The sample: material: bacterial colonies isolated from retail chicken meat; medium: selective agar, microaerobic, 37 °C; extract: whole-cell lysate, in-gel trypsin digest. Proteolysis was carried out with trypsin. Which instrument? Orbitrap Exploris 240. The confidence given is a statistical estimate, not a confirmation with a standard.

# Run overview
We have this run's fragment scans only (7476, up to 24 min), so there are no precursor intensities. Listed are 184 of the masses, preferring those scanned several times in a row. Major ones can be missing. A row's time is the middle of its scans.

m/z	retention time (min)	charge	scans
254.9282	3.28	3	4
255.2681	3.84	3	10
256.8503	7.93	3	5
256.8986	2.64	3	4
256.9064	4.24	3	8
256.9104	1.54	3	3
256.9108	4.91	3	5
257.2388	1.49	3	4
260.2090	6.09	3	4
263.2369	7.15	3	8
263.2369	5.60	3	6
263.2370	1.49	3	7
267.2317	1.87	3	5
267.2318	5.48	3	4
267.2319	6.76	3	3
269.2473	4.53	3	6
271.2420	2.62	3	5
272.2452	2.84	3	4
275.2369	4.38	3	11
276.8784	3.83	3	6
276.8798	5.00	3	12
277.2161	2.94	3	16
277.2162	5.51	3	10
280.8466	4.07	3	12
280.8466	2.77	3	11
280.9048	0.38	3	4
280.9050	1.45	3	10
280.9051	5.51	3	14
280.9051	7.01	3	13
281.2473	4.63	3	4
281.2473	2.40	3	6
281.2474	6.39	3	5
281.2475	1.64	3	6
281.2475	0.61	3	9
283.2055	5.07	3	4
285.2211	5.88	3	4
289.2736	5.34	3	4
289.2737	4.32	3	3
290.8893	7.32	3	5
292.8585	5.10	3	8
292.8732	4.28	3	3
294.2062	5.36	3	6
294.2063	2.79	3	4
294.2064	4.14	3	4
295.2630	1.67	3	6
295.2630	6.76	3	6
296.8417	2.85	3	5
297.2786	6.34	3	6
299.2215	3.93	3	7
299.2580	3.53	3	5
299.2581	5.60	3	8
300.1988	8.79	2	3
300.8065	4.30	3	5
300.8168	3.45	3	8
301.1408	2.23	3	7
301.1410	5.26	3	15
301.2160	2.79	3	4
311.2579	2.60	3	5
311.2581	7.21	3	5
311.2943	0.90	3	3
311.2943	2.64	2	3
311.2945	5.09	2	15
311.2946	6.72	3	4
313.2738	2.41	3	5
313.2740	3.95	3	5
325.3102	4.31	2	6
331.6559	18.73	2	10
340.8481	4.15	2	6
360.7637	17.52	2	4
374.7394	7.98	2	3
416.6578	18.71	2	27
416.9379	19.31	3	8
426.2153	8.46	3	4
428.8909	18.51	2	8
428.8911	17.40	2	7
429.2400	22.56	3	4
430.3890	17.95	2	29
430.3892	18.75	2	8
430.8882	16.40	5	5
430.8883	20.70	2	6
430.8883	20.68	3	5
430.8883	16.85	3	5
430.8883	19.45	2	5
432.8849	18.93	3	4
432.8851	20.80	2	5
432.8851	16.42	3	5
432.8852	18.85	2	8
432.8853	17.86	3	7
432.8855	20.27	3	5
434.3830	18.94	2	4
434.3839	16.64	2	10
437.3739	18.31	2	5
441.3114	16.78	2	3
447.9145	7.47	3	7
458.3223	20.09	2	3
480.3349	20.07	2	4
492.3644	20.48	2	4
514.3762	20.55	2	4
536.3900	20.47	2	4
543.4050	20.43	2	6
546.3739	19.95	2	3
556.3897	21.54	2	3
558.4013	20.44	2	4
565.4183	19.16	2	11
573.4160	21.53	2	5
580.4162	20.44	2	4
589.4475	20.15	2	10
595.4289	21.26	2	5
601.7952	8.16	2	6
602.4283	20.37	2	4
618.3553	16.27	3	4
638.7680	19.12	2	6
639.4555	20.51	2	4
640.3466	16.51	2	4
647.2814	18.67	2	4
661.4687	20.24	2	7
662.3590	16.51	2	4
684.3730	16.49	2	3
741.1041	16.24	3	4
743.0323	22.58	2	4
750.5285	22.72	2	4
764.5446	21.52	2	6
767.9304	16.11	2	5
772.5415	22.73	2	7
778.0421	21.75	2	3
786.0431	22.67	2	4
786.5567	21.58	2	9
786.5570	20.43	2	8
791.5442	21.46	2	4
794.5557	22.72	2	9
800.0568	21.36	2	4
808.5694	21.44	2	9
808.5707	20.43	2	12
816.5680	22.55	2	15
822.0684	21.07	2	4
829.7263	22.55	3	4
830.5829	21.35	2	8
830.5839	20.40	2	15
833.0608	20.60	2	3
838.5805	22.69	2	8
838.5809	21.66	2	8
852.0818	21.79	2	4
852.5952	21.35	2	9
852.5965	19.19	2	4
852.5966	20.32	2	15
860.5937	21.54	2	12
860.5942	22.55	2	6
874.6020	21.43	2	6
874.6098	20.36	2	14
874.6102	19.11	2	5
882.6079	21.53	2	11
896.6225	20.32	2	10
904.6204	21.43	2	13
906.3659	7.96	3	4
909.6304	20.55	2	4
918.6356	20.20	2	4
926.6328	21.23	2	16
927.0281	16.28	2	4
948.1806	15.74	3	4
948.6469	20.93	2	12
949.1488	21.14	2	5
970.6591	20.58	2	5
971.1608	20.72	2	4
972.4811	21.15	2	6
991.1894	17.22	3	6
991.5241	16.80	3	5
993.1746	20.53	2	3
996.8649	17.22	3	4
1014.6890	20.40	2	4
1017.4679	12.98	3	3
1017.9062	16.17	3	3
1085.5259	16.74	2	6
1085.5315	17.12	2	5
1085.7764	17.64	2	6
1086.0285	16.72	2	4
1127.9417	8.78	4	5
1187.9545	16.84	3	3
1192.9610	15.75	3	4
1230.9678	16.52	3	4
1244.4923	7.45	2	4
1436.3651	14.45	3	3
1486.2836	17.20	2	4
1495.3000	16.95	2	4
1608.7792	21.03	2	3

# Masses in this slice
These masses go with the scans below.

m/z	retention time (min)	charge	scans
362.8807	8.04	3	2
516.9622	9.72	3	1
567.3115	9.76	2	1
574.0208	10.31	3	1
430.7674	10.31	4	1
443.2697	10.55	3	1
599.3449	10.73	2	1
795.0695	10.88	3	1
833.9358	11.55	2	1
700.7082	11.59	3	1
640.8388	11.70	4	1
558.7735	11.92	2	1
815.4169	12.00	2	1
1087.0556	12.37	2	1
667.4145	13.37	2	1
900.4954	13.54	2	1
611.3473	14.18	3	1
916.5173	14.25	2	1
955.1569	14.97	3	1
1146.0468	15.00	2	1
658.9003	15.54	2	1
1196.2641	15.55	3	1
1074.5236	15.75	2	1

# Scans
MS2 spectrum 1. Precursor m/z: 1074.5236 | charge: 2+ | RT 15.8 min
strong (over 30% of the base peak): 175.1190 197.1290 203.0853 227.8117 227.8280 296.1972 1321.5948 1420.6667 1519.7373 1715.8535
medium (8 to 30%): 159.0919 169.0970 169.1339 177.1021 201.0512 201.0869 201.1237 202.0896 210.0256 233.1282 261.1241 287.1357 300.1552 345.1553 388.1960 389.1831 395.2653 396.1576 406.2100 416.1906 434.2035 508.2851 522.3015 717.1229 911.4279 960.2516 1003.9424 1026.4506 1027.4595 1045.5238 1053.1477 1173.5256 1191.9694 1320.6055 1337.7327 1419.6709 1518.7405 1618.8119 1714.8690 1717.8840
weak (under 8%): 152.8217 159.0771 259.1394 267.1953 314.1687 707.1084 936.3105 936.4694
Match: ASAGFPVVVFFDEMESLFR, probability 0.99
Annotated peaks:
159.08  b2
175.12  y1
259.14  a4
287.14  b4
296.20  internal-PVV
395.27  internal-PVVV
406.21  a5
416.19  b5-H2O
434.20  b5
522.30  y4
911.43  y7
1026.45  y8
1173.53  y9
1320.61  y10
1419.67  y11
1518.74  y12
1519.74  y12 isotope
1714.87  y14

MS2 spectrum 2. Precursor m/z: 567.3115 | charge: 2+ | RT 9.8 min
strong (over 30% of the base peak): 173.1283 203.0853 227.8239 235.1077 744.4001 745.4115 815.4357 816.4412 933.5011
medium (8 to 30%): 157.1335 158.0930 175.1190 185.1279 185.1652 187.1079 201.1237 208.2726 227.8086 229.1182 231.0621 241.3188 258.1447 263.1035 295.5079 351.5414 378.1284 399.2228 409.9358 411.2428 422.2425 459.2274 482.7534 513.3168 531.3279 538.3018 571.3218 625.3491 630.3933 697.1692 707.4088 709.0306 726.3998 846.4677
Match: SLSTDVVTGVR, probability 0.99
Annotated peaks:
158.09  y1-NH3
173.13  a2
175.12  y1
201.12  b2
258.14  internal-VTG
513.32  y5-H2O
531.33  y5
630.39  y6
846.47  y8
933.50  y9

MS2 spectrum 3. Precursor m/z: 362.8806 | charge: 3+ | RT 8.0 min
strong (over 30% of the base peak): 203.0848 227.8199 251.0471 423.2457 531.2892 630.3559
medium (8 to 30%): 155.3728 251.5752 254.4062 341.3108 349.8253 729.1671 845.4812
Match: AGISKVNIER, probability 0.90
Annotated peaks:
423.25  y7++
531.29  y4
630.36  y5
845.48  y7

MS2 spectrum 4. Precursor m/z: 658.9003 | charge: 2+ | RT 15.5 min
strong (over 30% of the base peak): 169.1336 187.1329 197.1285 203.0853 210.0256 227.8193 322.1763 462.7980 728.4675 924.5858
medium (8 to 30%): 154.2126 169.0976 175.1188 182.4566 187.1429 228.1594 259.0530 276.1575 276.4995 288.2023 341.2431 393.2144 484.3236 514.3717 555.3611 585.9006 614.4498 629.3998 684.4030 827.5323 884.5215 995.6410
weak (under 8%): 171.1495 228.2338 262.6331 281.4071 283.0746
Match: [Gln->pyro-Glu]-QLPAPVVDLLLR, probability 0.99
Annotated peaks:
169.10  internal-PA
175.12  y1
197.13  a2
288.20  y2
322.18  b3
393.21  b4
462.80  y8++
514.37  y4
629.40  y5
728.47  y6
827.53  y7
924.59  y8

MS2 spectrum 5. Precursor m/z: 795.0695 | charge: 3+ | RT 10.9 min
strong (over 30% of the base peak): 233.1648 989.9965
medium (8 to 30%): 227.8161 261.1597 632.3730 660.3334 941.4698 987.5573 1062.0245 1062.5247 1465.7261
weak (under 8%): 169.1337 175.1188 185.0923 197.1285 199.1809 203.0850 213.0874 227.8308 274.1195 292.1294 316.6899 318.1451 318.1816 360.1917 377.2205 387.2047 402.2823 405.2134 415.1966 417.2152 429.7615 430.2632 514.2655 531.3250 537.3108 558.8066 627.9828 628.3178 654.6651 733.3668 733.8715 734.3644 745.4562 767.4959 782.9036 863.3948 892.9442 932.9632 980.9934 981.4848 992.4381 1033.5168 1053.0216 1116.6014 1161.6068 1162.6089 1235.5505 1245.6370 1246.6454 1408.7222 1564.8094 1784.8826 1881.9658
Match: LFGSPPGYVGYEEGGQLTEKVR, probability 0.99
Annotated peaks:
175.12  y1
185.09  internal-SP
233.16  a2
261.16  b2
274.12  internal-FGS-H2O
292.13  internal-FGS
316.69  y5++
318.15  internal-PGY
318.18  b3
377.22  a4
387.20  b4-H2O
402.28  y3
405.21  b4
415.20  internal-PPGY
417.22  internal-PGYV
514.27  internal-PPGYV
531.33  y4
558.81  y10++
632.37  y5
733.37  y13++
733.87  y13++ isotope
745.46  y6
782.90  y14++
892.94  y16++
932.96  y17-NH3++
941.47  y17++
980.99  y18-H2O++
981.48  y18-NH3++
987.56  y9
990.00  y18++
1033.52  y19++
1053.02  y20-H2O++
1062.02  y20++
1062.52  y20++ isotope
1116.60  y10
1245.64  y11
1246.65  y11 isotope
1465.73  y13
1564.81  y14
1784.88  y16

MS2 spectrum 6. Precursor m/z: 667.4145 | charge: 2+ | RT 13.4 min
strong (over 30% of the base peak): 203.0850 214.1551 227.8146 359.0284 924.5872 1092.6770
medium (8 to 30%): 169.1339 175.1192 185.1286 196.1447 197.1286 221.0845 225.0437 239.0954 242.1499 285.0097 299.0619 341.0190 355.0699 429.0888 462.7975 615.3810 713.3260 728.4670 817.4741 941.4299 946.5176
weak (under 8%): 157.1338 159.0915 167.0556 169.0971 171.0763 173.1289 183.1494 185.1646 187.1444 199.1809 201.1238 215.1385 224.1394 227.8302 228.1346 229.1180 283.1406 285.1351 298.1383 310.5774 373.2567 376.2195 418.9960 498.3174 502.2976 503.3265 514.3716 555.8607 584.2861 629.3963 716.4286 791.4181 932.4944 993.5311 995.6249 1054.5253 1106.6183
Compared with scan 4, the neutral mass is about 17.03 Da heavier. Recurring here: scan 4's y1, y4, y5, y6, y8 and y8++.
Match: QLPAPVVDLLLR, probability 0.99
Annotated peaks:
175.12  y1
214.16  a2
224.14  b2-H2O
242.15  b2
462.80  y8++
498.32  y9++
514.37  y4
629.40  y5
728.47  y6
924.59  y8
995.62  y9
1092.68  y10

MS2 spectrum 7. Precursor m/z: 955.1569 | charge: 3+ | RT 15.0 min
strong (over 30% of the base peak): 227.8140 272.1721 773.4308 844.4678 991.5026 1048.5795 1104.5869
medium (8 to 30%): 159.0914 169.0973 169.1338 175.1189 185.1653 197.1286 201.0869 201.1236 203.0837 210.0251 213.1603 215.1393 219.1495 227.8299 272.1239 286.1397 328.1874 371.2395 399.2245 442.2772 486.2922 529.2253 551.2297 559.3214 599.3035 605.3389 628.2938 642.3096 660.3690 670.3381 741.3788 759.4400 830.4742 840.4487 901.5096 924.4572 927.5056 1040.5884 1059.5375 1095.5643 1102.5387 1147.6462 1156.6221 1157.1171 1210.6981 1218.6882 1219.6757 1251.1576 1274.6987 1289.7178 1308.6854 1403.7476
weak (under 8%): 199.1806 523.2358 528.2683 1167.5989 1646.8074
Match: AAGYGMPGIRVDGN[Deamidated]DVAAVFAAVTAALER, probability 0.65; or AAGYGMPGIRVDGNDVAAVFAAVTAALER with an M+1 precursor, probability 0.20
Annotated peaks for the first candidate:
175.12  y1
272.12  internal-VDG
286.14  internal-DVA
523.24  a6
551.23  b6
559.32  y5
660.37  y6
759.44  y7
830.47  y8
901.51  y9
1048.58  y10
1102.54  b23++
1147.65  y11
1157.12  y23++
1218.69  y12
1251.16  y25++
1289.72  y13

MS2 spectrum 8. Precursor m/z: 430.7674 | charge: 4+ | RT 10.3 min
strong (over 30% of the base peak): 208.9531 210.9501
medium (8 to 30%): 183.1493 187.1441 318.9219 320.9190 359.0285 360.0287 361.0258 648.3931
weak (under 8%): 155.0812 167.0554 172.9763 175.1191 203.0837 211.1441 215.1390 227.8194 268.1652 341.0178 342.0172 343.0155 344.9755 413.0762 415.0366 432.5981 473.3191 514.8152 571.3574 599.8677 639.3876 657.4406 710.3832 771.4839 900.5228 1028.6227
Match: TLPIPGLKENAIGLKR, probability 0.99
Annotated peaks:
175.12  y1
187.14  a2
215.14  b2
432.60  y12+++
473.32  y4
514.82  y9++
571.36  y10++
599.87  y11++
639.39  y12-H2O++
648.39  y12++
657.44  y6
771.48  y7
900.52  y8
1028.62  y9

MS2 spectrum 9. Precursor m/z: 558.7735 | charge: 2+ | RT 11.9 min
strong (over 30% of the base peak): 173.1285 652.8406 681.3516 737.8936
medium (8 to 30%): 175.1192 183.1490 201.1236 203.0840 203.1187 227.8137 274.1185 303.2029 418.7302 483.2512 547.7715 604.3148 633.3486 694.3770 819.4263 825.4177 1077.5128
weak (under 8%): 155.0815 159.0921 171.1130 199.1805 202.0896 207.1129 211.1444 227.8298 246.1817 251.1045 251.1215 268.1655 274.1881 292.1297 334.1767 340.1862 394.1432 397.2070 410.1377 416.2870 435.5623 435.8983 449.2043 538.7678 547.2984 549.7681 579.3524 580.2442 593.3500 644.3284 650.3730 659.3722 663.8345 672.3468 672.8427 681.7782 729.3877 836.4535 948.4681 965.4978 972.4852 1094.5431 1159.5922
Match: GSFMDYIGVK, probability 0.90
Annotated peaks:
246.18  y2
274.12  b3-H2O
292.13  b3
303.20  y3
416.29  y4
549.77  parent-H2O++
579.35  y5
694.38  y6
825.42  y7
972.49  y8

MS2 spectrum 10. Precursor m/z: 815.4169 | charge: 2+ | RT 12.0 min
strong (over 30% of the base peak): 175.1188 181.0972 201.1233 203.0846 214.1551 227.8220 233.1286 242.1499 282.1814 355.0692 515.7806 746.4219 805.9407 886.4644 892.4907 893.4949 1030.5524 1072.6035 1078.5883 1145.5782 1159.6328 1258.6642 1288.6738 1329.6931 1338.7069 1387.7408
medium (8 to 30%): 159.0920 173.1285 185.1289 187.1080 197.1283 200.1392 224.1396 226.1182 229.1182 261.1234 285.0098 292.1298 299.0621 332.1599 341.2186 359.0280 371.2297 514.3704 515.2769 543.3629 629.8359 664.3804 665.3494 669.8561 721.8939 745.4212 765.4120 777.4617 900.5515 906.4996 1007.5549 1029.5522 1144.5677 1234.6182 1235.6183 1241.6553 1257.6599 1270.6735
Match: YQPYATEIGTLAFR, probability 0.99
Annotated peaks:
175.12  y1
292.13  b2
664.38  y6
669.86  y12++
777.46  y7
906.50  y8
1007.55  y9
1078.59  y10
1241.66  y11
1338.71  y12

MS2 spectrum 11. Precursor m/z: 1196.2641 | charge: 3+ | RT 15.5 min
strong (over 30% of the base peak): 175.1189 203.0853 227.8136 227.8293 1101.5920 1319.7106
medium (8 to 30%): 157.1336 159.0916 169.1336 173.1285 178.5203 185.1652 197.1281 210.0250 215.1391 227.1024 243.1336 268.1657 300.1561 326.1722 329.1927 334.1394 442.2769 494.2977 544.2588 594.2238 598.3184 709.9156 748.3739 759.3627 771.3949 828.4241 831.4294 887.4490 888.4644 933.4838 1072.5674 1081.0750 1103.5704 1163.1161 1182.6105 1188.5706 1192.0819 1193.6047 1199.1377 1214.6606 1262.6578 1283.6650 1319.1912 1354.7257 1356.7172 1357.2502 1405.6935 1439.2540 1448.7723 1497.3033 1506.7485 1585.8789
Match: FGEMEVWALEAYGAAYTLQELLTIKSDDIPGR, probability 0.90
Annotated peaks:
159.09  immonium W
175.12  y1
268.17  internal-IPG
326.17  internal-DIP
329.19  y3
334.14  b3
442.28  y4
594.22  b5
759.36  y7
887.45  y8
1072.57  y20-NH3++
1081.08  y20++
1101.59  y10
1214.66  y11
1262.66  y23++
1319.19  y24++
1354.73  y25++
1405.69  b25-H2O++
1439.25  y26-NH3++
1497.30  y27++
1506.75  b27-H2O++

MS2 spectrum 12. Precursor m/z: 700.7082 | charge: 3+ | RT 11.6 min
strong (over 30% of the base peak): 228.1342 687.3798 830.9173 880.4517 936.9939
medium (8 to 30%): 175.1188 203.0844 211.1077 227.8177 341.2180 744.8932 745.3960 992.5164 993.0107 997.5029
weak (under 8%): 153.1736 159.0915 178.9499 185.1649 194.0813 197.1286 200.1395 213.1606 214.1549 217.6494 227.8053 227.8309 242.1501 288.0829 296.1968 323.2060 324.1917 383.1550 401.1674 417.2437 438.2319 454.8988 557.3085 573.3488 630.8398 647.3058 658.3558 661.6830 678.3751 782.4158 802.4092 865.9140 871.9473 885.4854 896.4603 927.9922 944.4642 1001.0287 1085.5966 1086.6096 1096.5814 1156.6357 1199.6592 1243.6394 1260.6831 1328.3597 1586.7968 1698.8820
Match: VQLVGDDLFVTNPERLER, probability 0.99
Annotated peaks:
175.12  y1
185.16  internal-LV-CO
200.14  a2
211.11  b2-NH3
213.16  internal-LV
214.15  internal-QL-CO
228.13  b2
242.15  internal-QL
288.08  internal-GDD
323.21  b3-H2O
324.19  b3-NH3
341.22  b3
401.17  internal-GDDL
417.24  y3
557.31  y9++
573.35  y4
630.84  y10++
678.38  y11-H2O++
687.38  y11++
744.89  y12++
745.40  y12++ isotope
782.42  y6-NH3
802.41  y13++
830.92  y14++
880.45  y15++
896.46  y7-NH3
927.99  y16-H2O++
936.99  y16++
992.52  y17-NH3++
993.01  y17-NH3++ isotope
997.50  y8-NH3
1001.03  y17++
1096.58  y9-NH3
1243.64  y10-NH3

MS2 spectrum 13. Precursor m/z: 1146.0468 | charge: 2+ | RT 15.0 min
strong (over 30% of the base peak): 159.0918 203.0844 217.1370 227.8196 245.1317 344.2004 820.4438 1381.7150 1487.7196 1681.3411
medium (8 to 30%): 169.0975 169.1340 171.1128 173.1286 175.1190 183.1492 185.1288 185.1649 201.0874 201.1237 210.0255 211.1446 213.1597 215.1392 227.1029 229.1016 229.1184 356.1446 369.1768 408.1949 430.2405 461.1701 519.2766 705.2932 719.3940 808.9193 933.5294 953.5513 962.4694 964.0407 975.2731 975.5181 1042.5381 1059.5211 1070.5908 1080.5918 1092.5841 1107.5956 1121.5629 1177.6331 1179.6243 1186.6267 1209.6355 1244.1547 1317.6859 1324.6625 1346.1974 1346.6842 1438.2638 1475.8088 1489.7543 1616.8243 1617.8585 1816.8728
Match: MIVMDDVYDEFLTSITEAAK, probability 0.99
Annotated peaks:
201.12  y2-NH3
217.14  a2
245.13  b2
344.20  b3
461.17  internal-VMDD
519.28  y5
705.29  b6
719.39  y7
820.44  y8
933.53  y9
1080.59  y10
1209.64  y11
1324.66  y12
1487.72  y13

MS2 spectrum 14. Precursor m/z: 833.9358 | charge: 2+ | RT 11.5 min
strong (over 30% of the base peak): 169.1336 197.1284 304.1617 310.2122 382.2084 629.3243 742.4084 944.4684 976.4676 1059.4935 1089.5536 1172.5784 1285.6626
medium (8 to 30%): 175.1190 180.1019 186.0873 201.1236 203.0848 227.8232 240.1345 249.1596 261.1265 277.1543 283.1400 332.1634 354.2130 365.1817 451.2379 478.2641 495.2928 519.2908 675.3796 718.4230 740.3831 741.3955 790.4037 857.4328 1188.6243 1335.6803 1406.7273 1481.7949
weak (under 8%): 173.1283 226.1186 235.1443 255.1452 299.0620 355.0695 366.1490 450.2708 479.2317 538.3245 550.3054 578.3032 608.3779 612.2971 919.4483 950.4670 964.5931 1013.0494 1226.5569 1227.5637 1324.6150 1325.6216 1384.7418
Match: ANPVLIDSDLPIDER, probability 0.99
Annotated peaks:
169.13  internal-PV-CO
175.12  y1
186.09  b2
197.13  internal-PV
255.15  a3
283.14  b3
304.16  y2
310.21  internal-PVL
354.21  a4
365.18  b4-NH3
382.21  b4
478.26  b5-NH3
495.29  b5
538.32  internal-PVLID
608.38  b6
612.30  y5-NH3
629.32  y5
741.40  y13++
742.41  y6
857.43  y7
944.47  y8
1059.49  y9
1172.58  y10
1285.66  y11
1384.74  y12
1481.79  y13

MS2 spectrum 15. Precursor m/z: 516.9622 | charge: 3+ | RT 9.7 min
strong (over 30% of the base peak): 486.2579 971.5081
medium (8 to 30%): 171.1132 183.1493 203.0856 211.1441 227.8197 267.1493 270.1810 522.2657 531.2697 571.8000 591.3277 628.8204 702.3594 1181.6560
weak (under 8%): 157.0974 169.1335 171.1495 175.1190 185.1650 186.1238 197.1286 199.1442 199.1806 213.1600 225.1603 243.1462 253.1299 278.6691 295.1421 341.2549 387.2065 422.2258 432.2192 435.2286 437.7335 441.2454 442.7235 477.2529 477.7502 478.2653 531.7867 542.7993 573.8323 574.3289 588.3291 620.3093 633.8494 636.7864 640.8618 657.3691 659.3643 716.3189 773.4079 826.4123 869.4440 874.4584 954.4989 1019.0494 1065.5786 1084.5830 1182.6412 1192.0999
Match: LLSAVPVPDPKEQR, probability 0.25
Annotated peaks:
175.12  y1
199.18  a2
432.22  y3
435.23  y7++
657.37  y5
869.44  y7
1065.58  y9

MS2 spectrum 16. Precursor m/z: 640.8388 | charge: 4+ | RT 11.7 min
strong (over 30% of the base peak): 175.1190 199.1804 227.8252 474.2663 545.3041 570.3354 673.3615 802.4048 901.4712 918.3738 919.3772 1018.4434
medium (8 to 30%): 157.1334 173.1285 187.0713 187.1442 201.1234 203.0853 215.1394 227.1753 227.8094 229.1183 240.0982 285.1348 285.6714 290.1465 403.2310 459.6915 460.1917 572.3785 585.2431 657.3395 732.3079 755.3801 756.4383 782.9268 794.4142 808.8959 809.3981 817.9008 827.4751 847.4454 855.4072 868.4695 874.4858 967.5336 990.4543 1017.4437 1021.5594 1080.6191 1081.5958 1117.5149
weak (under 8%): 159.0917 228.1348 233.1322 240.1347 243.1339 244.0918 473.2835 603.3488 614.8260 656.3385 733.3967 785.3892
Match: QHGVVGKFVEFYGEGVASVPLANR, probability 0.90
Annotated peaks:
175.12  y1
285.67  y5++
473.28  y4
570.34  y5
614.83  b11++
756.44  y7
808.90  b15-H2O++
809.40  b15-H2O++ isotope
817.90  b15++
827.48  y8

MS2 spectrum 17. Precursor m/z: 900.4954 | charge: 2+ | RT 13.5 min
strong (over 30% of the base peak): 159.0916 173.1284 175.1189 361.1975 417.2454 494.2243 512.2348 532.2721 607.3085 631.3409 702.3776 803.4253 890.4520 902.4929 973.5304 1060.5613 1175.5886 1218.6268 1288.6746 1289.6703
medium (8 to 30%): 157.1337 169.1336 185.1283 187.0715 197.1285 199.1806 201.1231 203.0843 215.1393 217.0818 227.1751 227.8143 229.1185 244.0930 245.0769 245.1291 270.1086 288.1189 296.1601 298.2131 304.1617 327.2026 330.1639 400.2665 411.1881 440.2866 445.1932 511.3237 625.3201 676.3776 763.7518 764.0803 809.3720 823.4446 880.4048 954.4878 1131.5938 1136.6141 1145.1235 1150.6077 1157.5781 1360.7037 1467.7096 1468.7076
Match: ALLAAAASAGIPVFADWR, probability 0.99
Annotated peaks:
157.13  a2
159.09  immonium W
175.12  y1
185.13  b2
298.21  b3
327.20  internal-LAAA
361.20  y2
440.29  b5
511.32  b6
890.45  y7
1060.56  y9
1131.59  y10
1218.63  y11
1289.67  y12
1360.70  y13

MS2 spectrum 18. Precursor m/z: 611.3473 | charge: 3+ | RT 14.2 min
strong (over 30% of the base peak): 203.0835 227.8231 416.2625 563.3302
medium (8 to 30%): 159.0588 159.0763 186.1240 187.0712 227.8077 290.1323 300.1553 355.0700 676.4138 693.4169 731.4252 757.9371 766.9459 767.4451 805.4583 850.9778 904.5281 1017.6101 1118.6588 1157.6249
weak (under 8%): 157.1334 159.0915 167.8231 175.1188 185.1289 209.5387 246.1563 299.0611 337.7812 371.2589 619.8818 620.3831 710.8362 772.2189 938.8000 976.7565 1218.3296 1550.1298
Match: DAIASAGKTLVELFGLAR, probability 0.95; or DALASAGKTLVELFGLAR, probability 0.05
Annotated peaks for the first candidate:
157.13  internal-AI-CO
159.08  a2
175.12  y1
185.13  internal-AI
186.12  internal-GK
187.07  b2
246.16  y2
300.16  b3
416.26  y4
563.33  y5
676.41  y6
731.43  y14++
757.94  y15-H2O++
766.95  y15++
767.45  y15++ isotope
805.46  y7
904.53  y8
1017.61  y9
1118.66  y10

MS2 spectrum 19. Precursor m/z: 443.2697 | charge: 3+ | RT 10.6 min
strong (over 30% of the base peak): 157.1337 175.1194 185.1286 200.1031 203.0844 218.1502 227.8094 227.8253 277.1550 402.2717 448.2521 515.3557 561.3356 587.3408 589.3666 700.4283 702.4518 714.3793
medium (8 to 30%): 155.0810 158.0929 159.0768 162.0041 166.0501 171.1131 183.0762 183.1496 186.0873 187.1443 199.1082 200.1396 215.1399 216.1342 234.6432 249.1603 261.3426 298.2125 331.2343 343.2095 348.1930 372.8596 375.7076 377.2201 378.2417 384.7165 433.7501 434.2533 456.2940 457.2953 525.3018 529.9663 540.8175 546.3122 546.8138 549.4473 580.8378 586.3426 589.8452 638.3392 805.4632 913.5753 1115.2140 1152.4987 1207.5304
Match: AQSKLDAVIALAK, probability 0.99
Annotated peaks:
183.08  b2-NH3
200.10  b2
200.14  y2-H2O
218.15  y2
298.21  internal-IAL
331.23  y3
402.27  y4
515.36  y5
714.38  b7
913.58  y9

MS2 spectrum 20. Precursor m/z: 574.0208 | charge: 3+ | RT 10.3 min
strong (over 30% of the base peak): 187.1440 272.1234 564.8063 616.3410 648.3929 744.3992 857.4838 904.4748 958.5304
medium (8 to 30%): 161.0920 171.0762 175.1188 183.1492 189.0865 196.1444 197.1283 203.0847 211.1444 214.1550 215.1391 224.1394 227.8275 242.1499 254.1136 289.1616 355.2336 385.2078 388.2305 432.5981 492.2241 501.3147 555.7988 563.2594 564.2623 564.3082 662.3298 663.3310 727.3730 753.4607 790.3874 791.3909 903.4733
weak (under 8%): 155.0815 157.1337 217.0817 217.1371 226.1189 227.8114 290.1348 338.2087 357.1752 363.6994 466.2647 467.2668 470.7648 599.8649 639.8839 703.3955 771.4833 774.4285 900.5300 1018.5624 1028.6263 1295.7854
The same neutral mass as scan 8, at another charge and at about the same time. Shared peaks include that scan's b2, y1, y7, y8, y9, y11++ and y12++.
Match: TLPIPGLKENAIGLKR, probability 0.90
Annotated peaks:
175.12  y1
187.14  a2
197.13  b2-H2O
215.14  b2
242.15  internal-AIG
355.23  internal-AIGL
599.86  y11++
639.88  y12-NH3++
648.39  y12++
753.46  y14++
771.48  y7
900.53  y8
1028.63  y9
1295.79  y12
Probably co-isolated: STTLQDLVNR [z=2] - b2 189.09, y2 289.16, b3 290.13, y3 388.23, y4 501.31, y5 616.34, y6 744.40, y7 857.48, y8 958.53

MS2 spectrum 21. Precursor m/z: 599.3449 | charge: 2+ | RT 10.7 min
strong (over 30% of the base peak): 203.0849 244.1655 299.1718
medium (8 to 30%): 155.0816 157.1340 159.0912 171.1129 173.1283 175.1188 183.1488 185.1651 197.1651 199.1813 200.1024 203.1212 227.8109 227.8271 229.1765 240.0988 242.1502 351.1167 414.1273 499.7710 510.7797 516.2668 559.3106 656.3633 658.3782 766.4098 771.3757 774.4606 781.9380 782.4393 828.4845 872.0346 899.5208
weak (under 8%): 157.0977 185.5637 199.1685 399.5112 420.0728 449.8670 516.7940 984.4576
Match: GLQAGLVSIDPK, probability 0.99
Annotated peaks:
171.11  b2
242.15  internal-AGL
244.17  y2
299.17  b3
559.31  y5
658.38  y6
828.48  y8
899.52  y9

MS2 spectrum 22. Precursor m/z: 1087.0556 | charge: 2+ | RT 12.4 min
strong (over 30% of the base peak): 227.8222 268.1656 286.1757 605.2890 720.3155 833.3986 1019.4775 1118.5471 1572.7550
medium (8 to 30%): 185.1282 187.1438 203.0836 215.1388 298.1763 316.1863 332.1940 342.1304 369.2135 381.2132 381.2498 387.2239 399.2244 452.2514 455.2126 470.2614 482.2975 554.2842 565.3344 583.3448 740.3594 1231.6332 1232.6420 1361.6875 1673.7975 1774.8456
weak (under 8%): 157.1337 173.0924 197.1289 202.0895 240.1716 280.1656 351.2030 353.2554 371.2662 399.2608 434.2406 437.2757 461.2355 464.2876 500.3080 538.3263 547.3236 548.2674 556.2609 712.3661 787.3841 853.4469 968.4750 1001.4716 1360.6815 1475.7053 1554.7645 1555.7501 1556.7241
Match: IATLTTPDEIVWIDGSEGQK, probability 0.99
Annotated peaks:
157.13  a2
173.09  internal-AT
185.13  b2
187.14  internal-TL-CO
197.13  internal-TL-H2O
215.14  internal-TL
268.17  b3-H2O
286.18  b3
298.18  internal-TLT-H2O
316.19  internal-TLT
332.19  y3
342.13  internal-PDE
371.27  a4
381.25  b4-H2O
387.22  internal-ATLT
399.26  b4
455.21  internal-PDEI
461.24  y4
482.30  b5-H2O
500.31  b5
548.27  y5
554.28  internal-PDEIV
583.34  b6-H2O
605.29  y6
720.32  y7
740.36  internal-PDEIVW
833.40  y8
1001.47  y9-H2O
1019.48  y9
1118.55  y10
1231.63  y11
1232.64  y11 isotope
1360.68  y12
1361.69  y12 isotope
1475.71  y13
1572.76  y14
1673.80  y15
1774.85  y16

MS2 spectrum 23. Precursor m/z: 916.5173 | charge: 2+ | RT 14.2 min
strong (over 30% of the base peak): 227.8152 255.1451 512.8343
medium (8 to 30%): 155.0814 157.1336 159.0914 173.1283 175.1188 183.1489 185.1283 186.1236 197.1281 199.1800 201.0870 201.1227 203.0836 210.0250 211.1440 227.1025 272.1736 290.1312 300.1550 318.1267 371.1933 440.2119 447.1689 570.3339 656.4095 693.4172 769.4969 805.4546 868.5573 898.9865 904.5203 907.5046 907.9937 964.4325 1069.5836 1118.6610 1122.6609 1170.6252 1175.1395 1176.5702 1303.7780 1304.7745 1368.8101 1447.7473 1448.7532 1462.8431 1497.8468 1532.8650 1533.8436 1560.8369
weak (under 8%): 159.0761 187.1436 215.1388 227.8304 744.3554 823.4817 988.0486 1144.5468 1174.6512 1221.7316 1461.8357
The same neutral mass as scan 18, at another charge and at about the same time. The peaks in common include that scan's b3, y1, y7, y8 and y10.
Match: DAIASAGKTLVELFGLAR, probability 0.85; or DALASAGKTLVELFGLAR, probability 0.05
Annotated peaks for the first candidate:
159.08  a2
175.12  y1
300.16  b3
371.19  b4
440.21  b5-H2O
805.45  y7
823.48  y16++
904.52  y8
907.50  parent-H2O++
907.99  parent-NH3++
1118.66  y10
1303.78  y12
1304.77  y12 isotope
1461.84  y14
1462.84  y14 isotope
1532.87  y15
Probably co-isolated: MWEFVDRVISLALPR [z=2] - y2 272.17, b2 318.13, b3 447.17, y6 656.41, y7 769.50, y8 868.56, b7 964.43

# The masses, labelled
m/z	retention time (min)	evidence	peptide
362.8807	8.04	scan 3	AGISKVNIER
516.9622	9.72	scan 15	LLSAVPVPDPKEQR (only a guess)
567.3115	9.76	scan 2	SLSTDVVTGVR
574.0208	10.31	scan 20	TLPIPGLKENAIGLKR
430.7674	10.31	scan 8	TLPIPGLKENAIGLKR
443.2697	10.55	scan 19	AQSKLDAVIALAK
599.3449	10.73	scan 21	GLQAGLVSIDPK
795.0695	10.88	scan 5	LFGSPPGYVGYEEGGQLTEKVR
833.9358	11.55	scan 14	ANPVLIDSDLPIDER
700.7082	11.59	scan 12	VQLVGDDLFVTNPERLER
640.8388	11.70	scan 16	QHGVVGKFVEFYGEGVASVPLANR
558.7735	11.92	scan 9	GSFMDYIGVK
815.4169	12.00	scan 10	YQPYATEIGTLAFR
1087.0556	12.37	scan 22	IATLTTPDEIVWIDGSEGQK
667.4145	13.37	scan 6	QLPAPVVDLLLR
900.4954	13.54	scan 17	ALLAAAASAGIPVFADWR
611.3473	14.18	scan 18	DAIASAGKTLVELFGLAR
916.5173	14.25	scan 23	DAIASAGKTLVELFGLAR
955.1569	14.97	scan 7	AAGYGMPGIRVDGN[Deamidated]DVAAVFAAVTAALER (uncertain)
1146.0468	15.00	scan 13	MIVMDDVYDEFLTSITEAAK
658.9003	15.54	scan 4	[Gln->pyro-Glu]-QLPAPVVDLLLR
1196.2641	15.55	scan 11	FGEMEVWALEAYGAAYTLQELLTIKSDDIPGR
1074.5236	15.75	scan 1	ASAGFPVVVFFDEMESLFR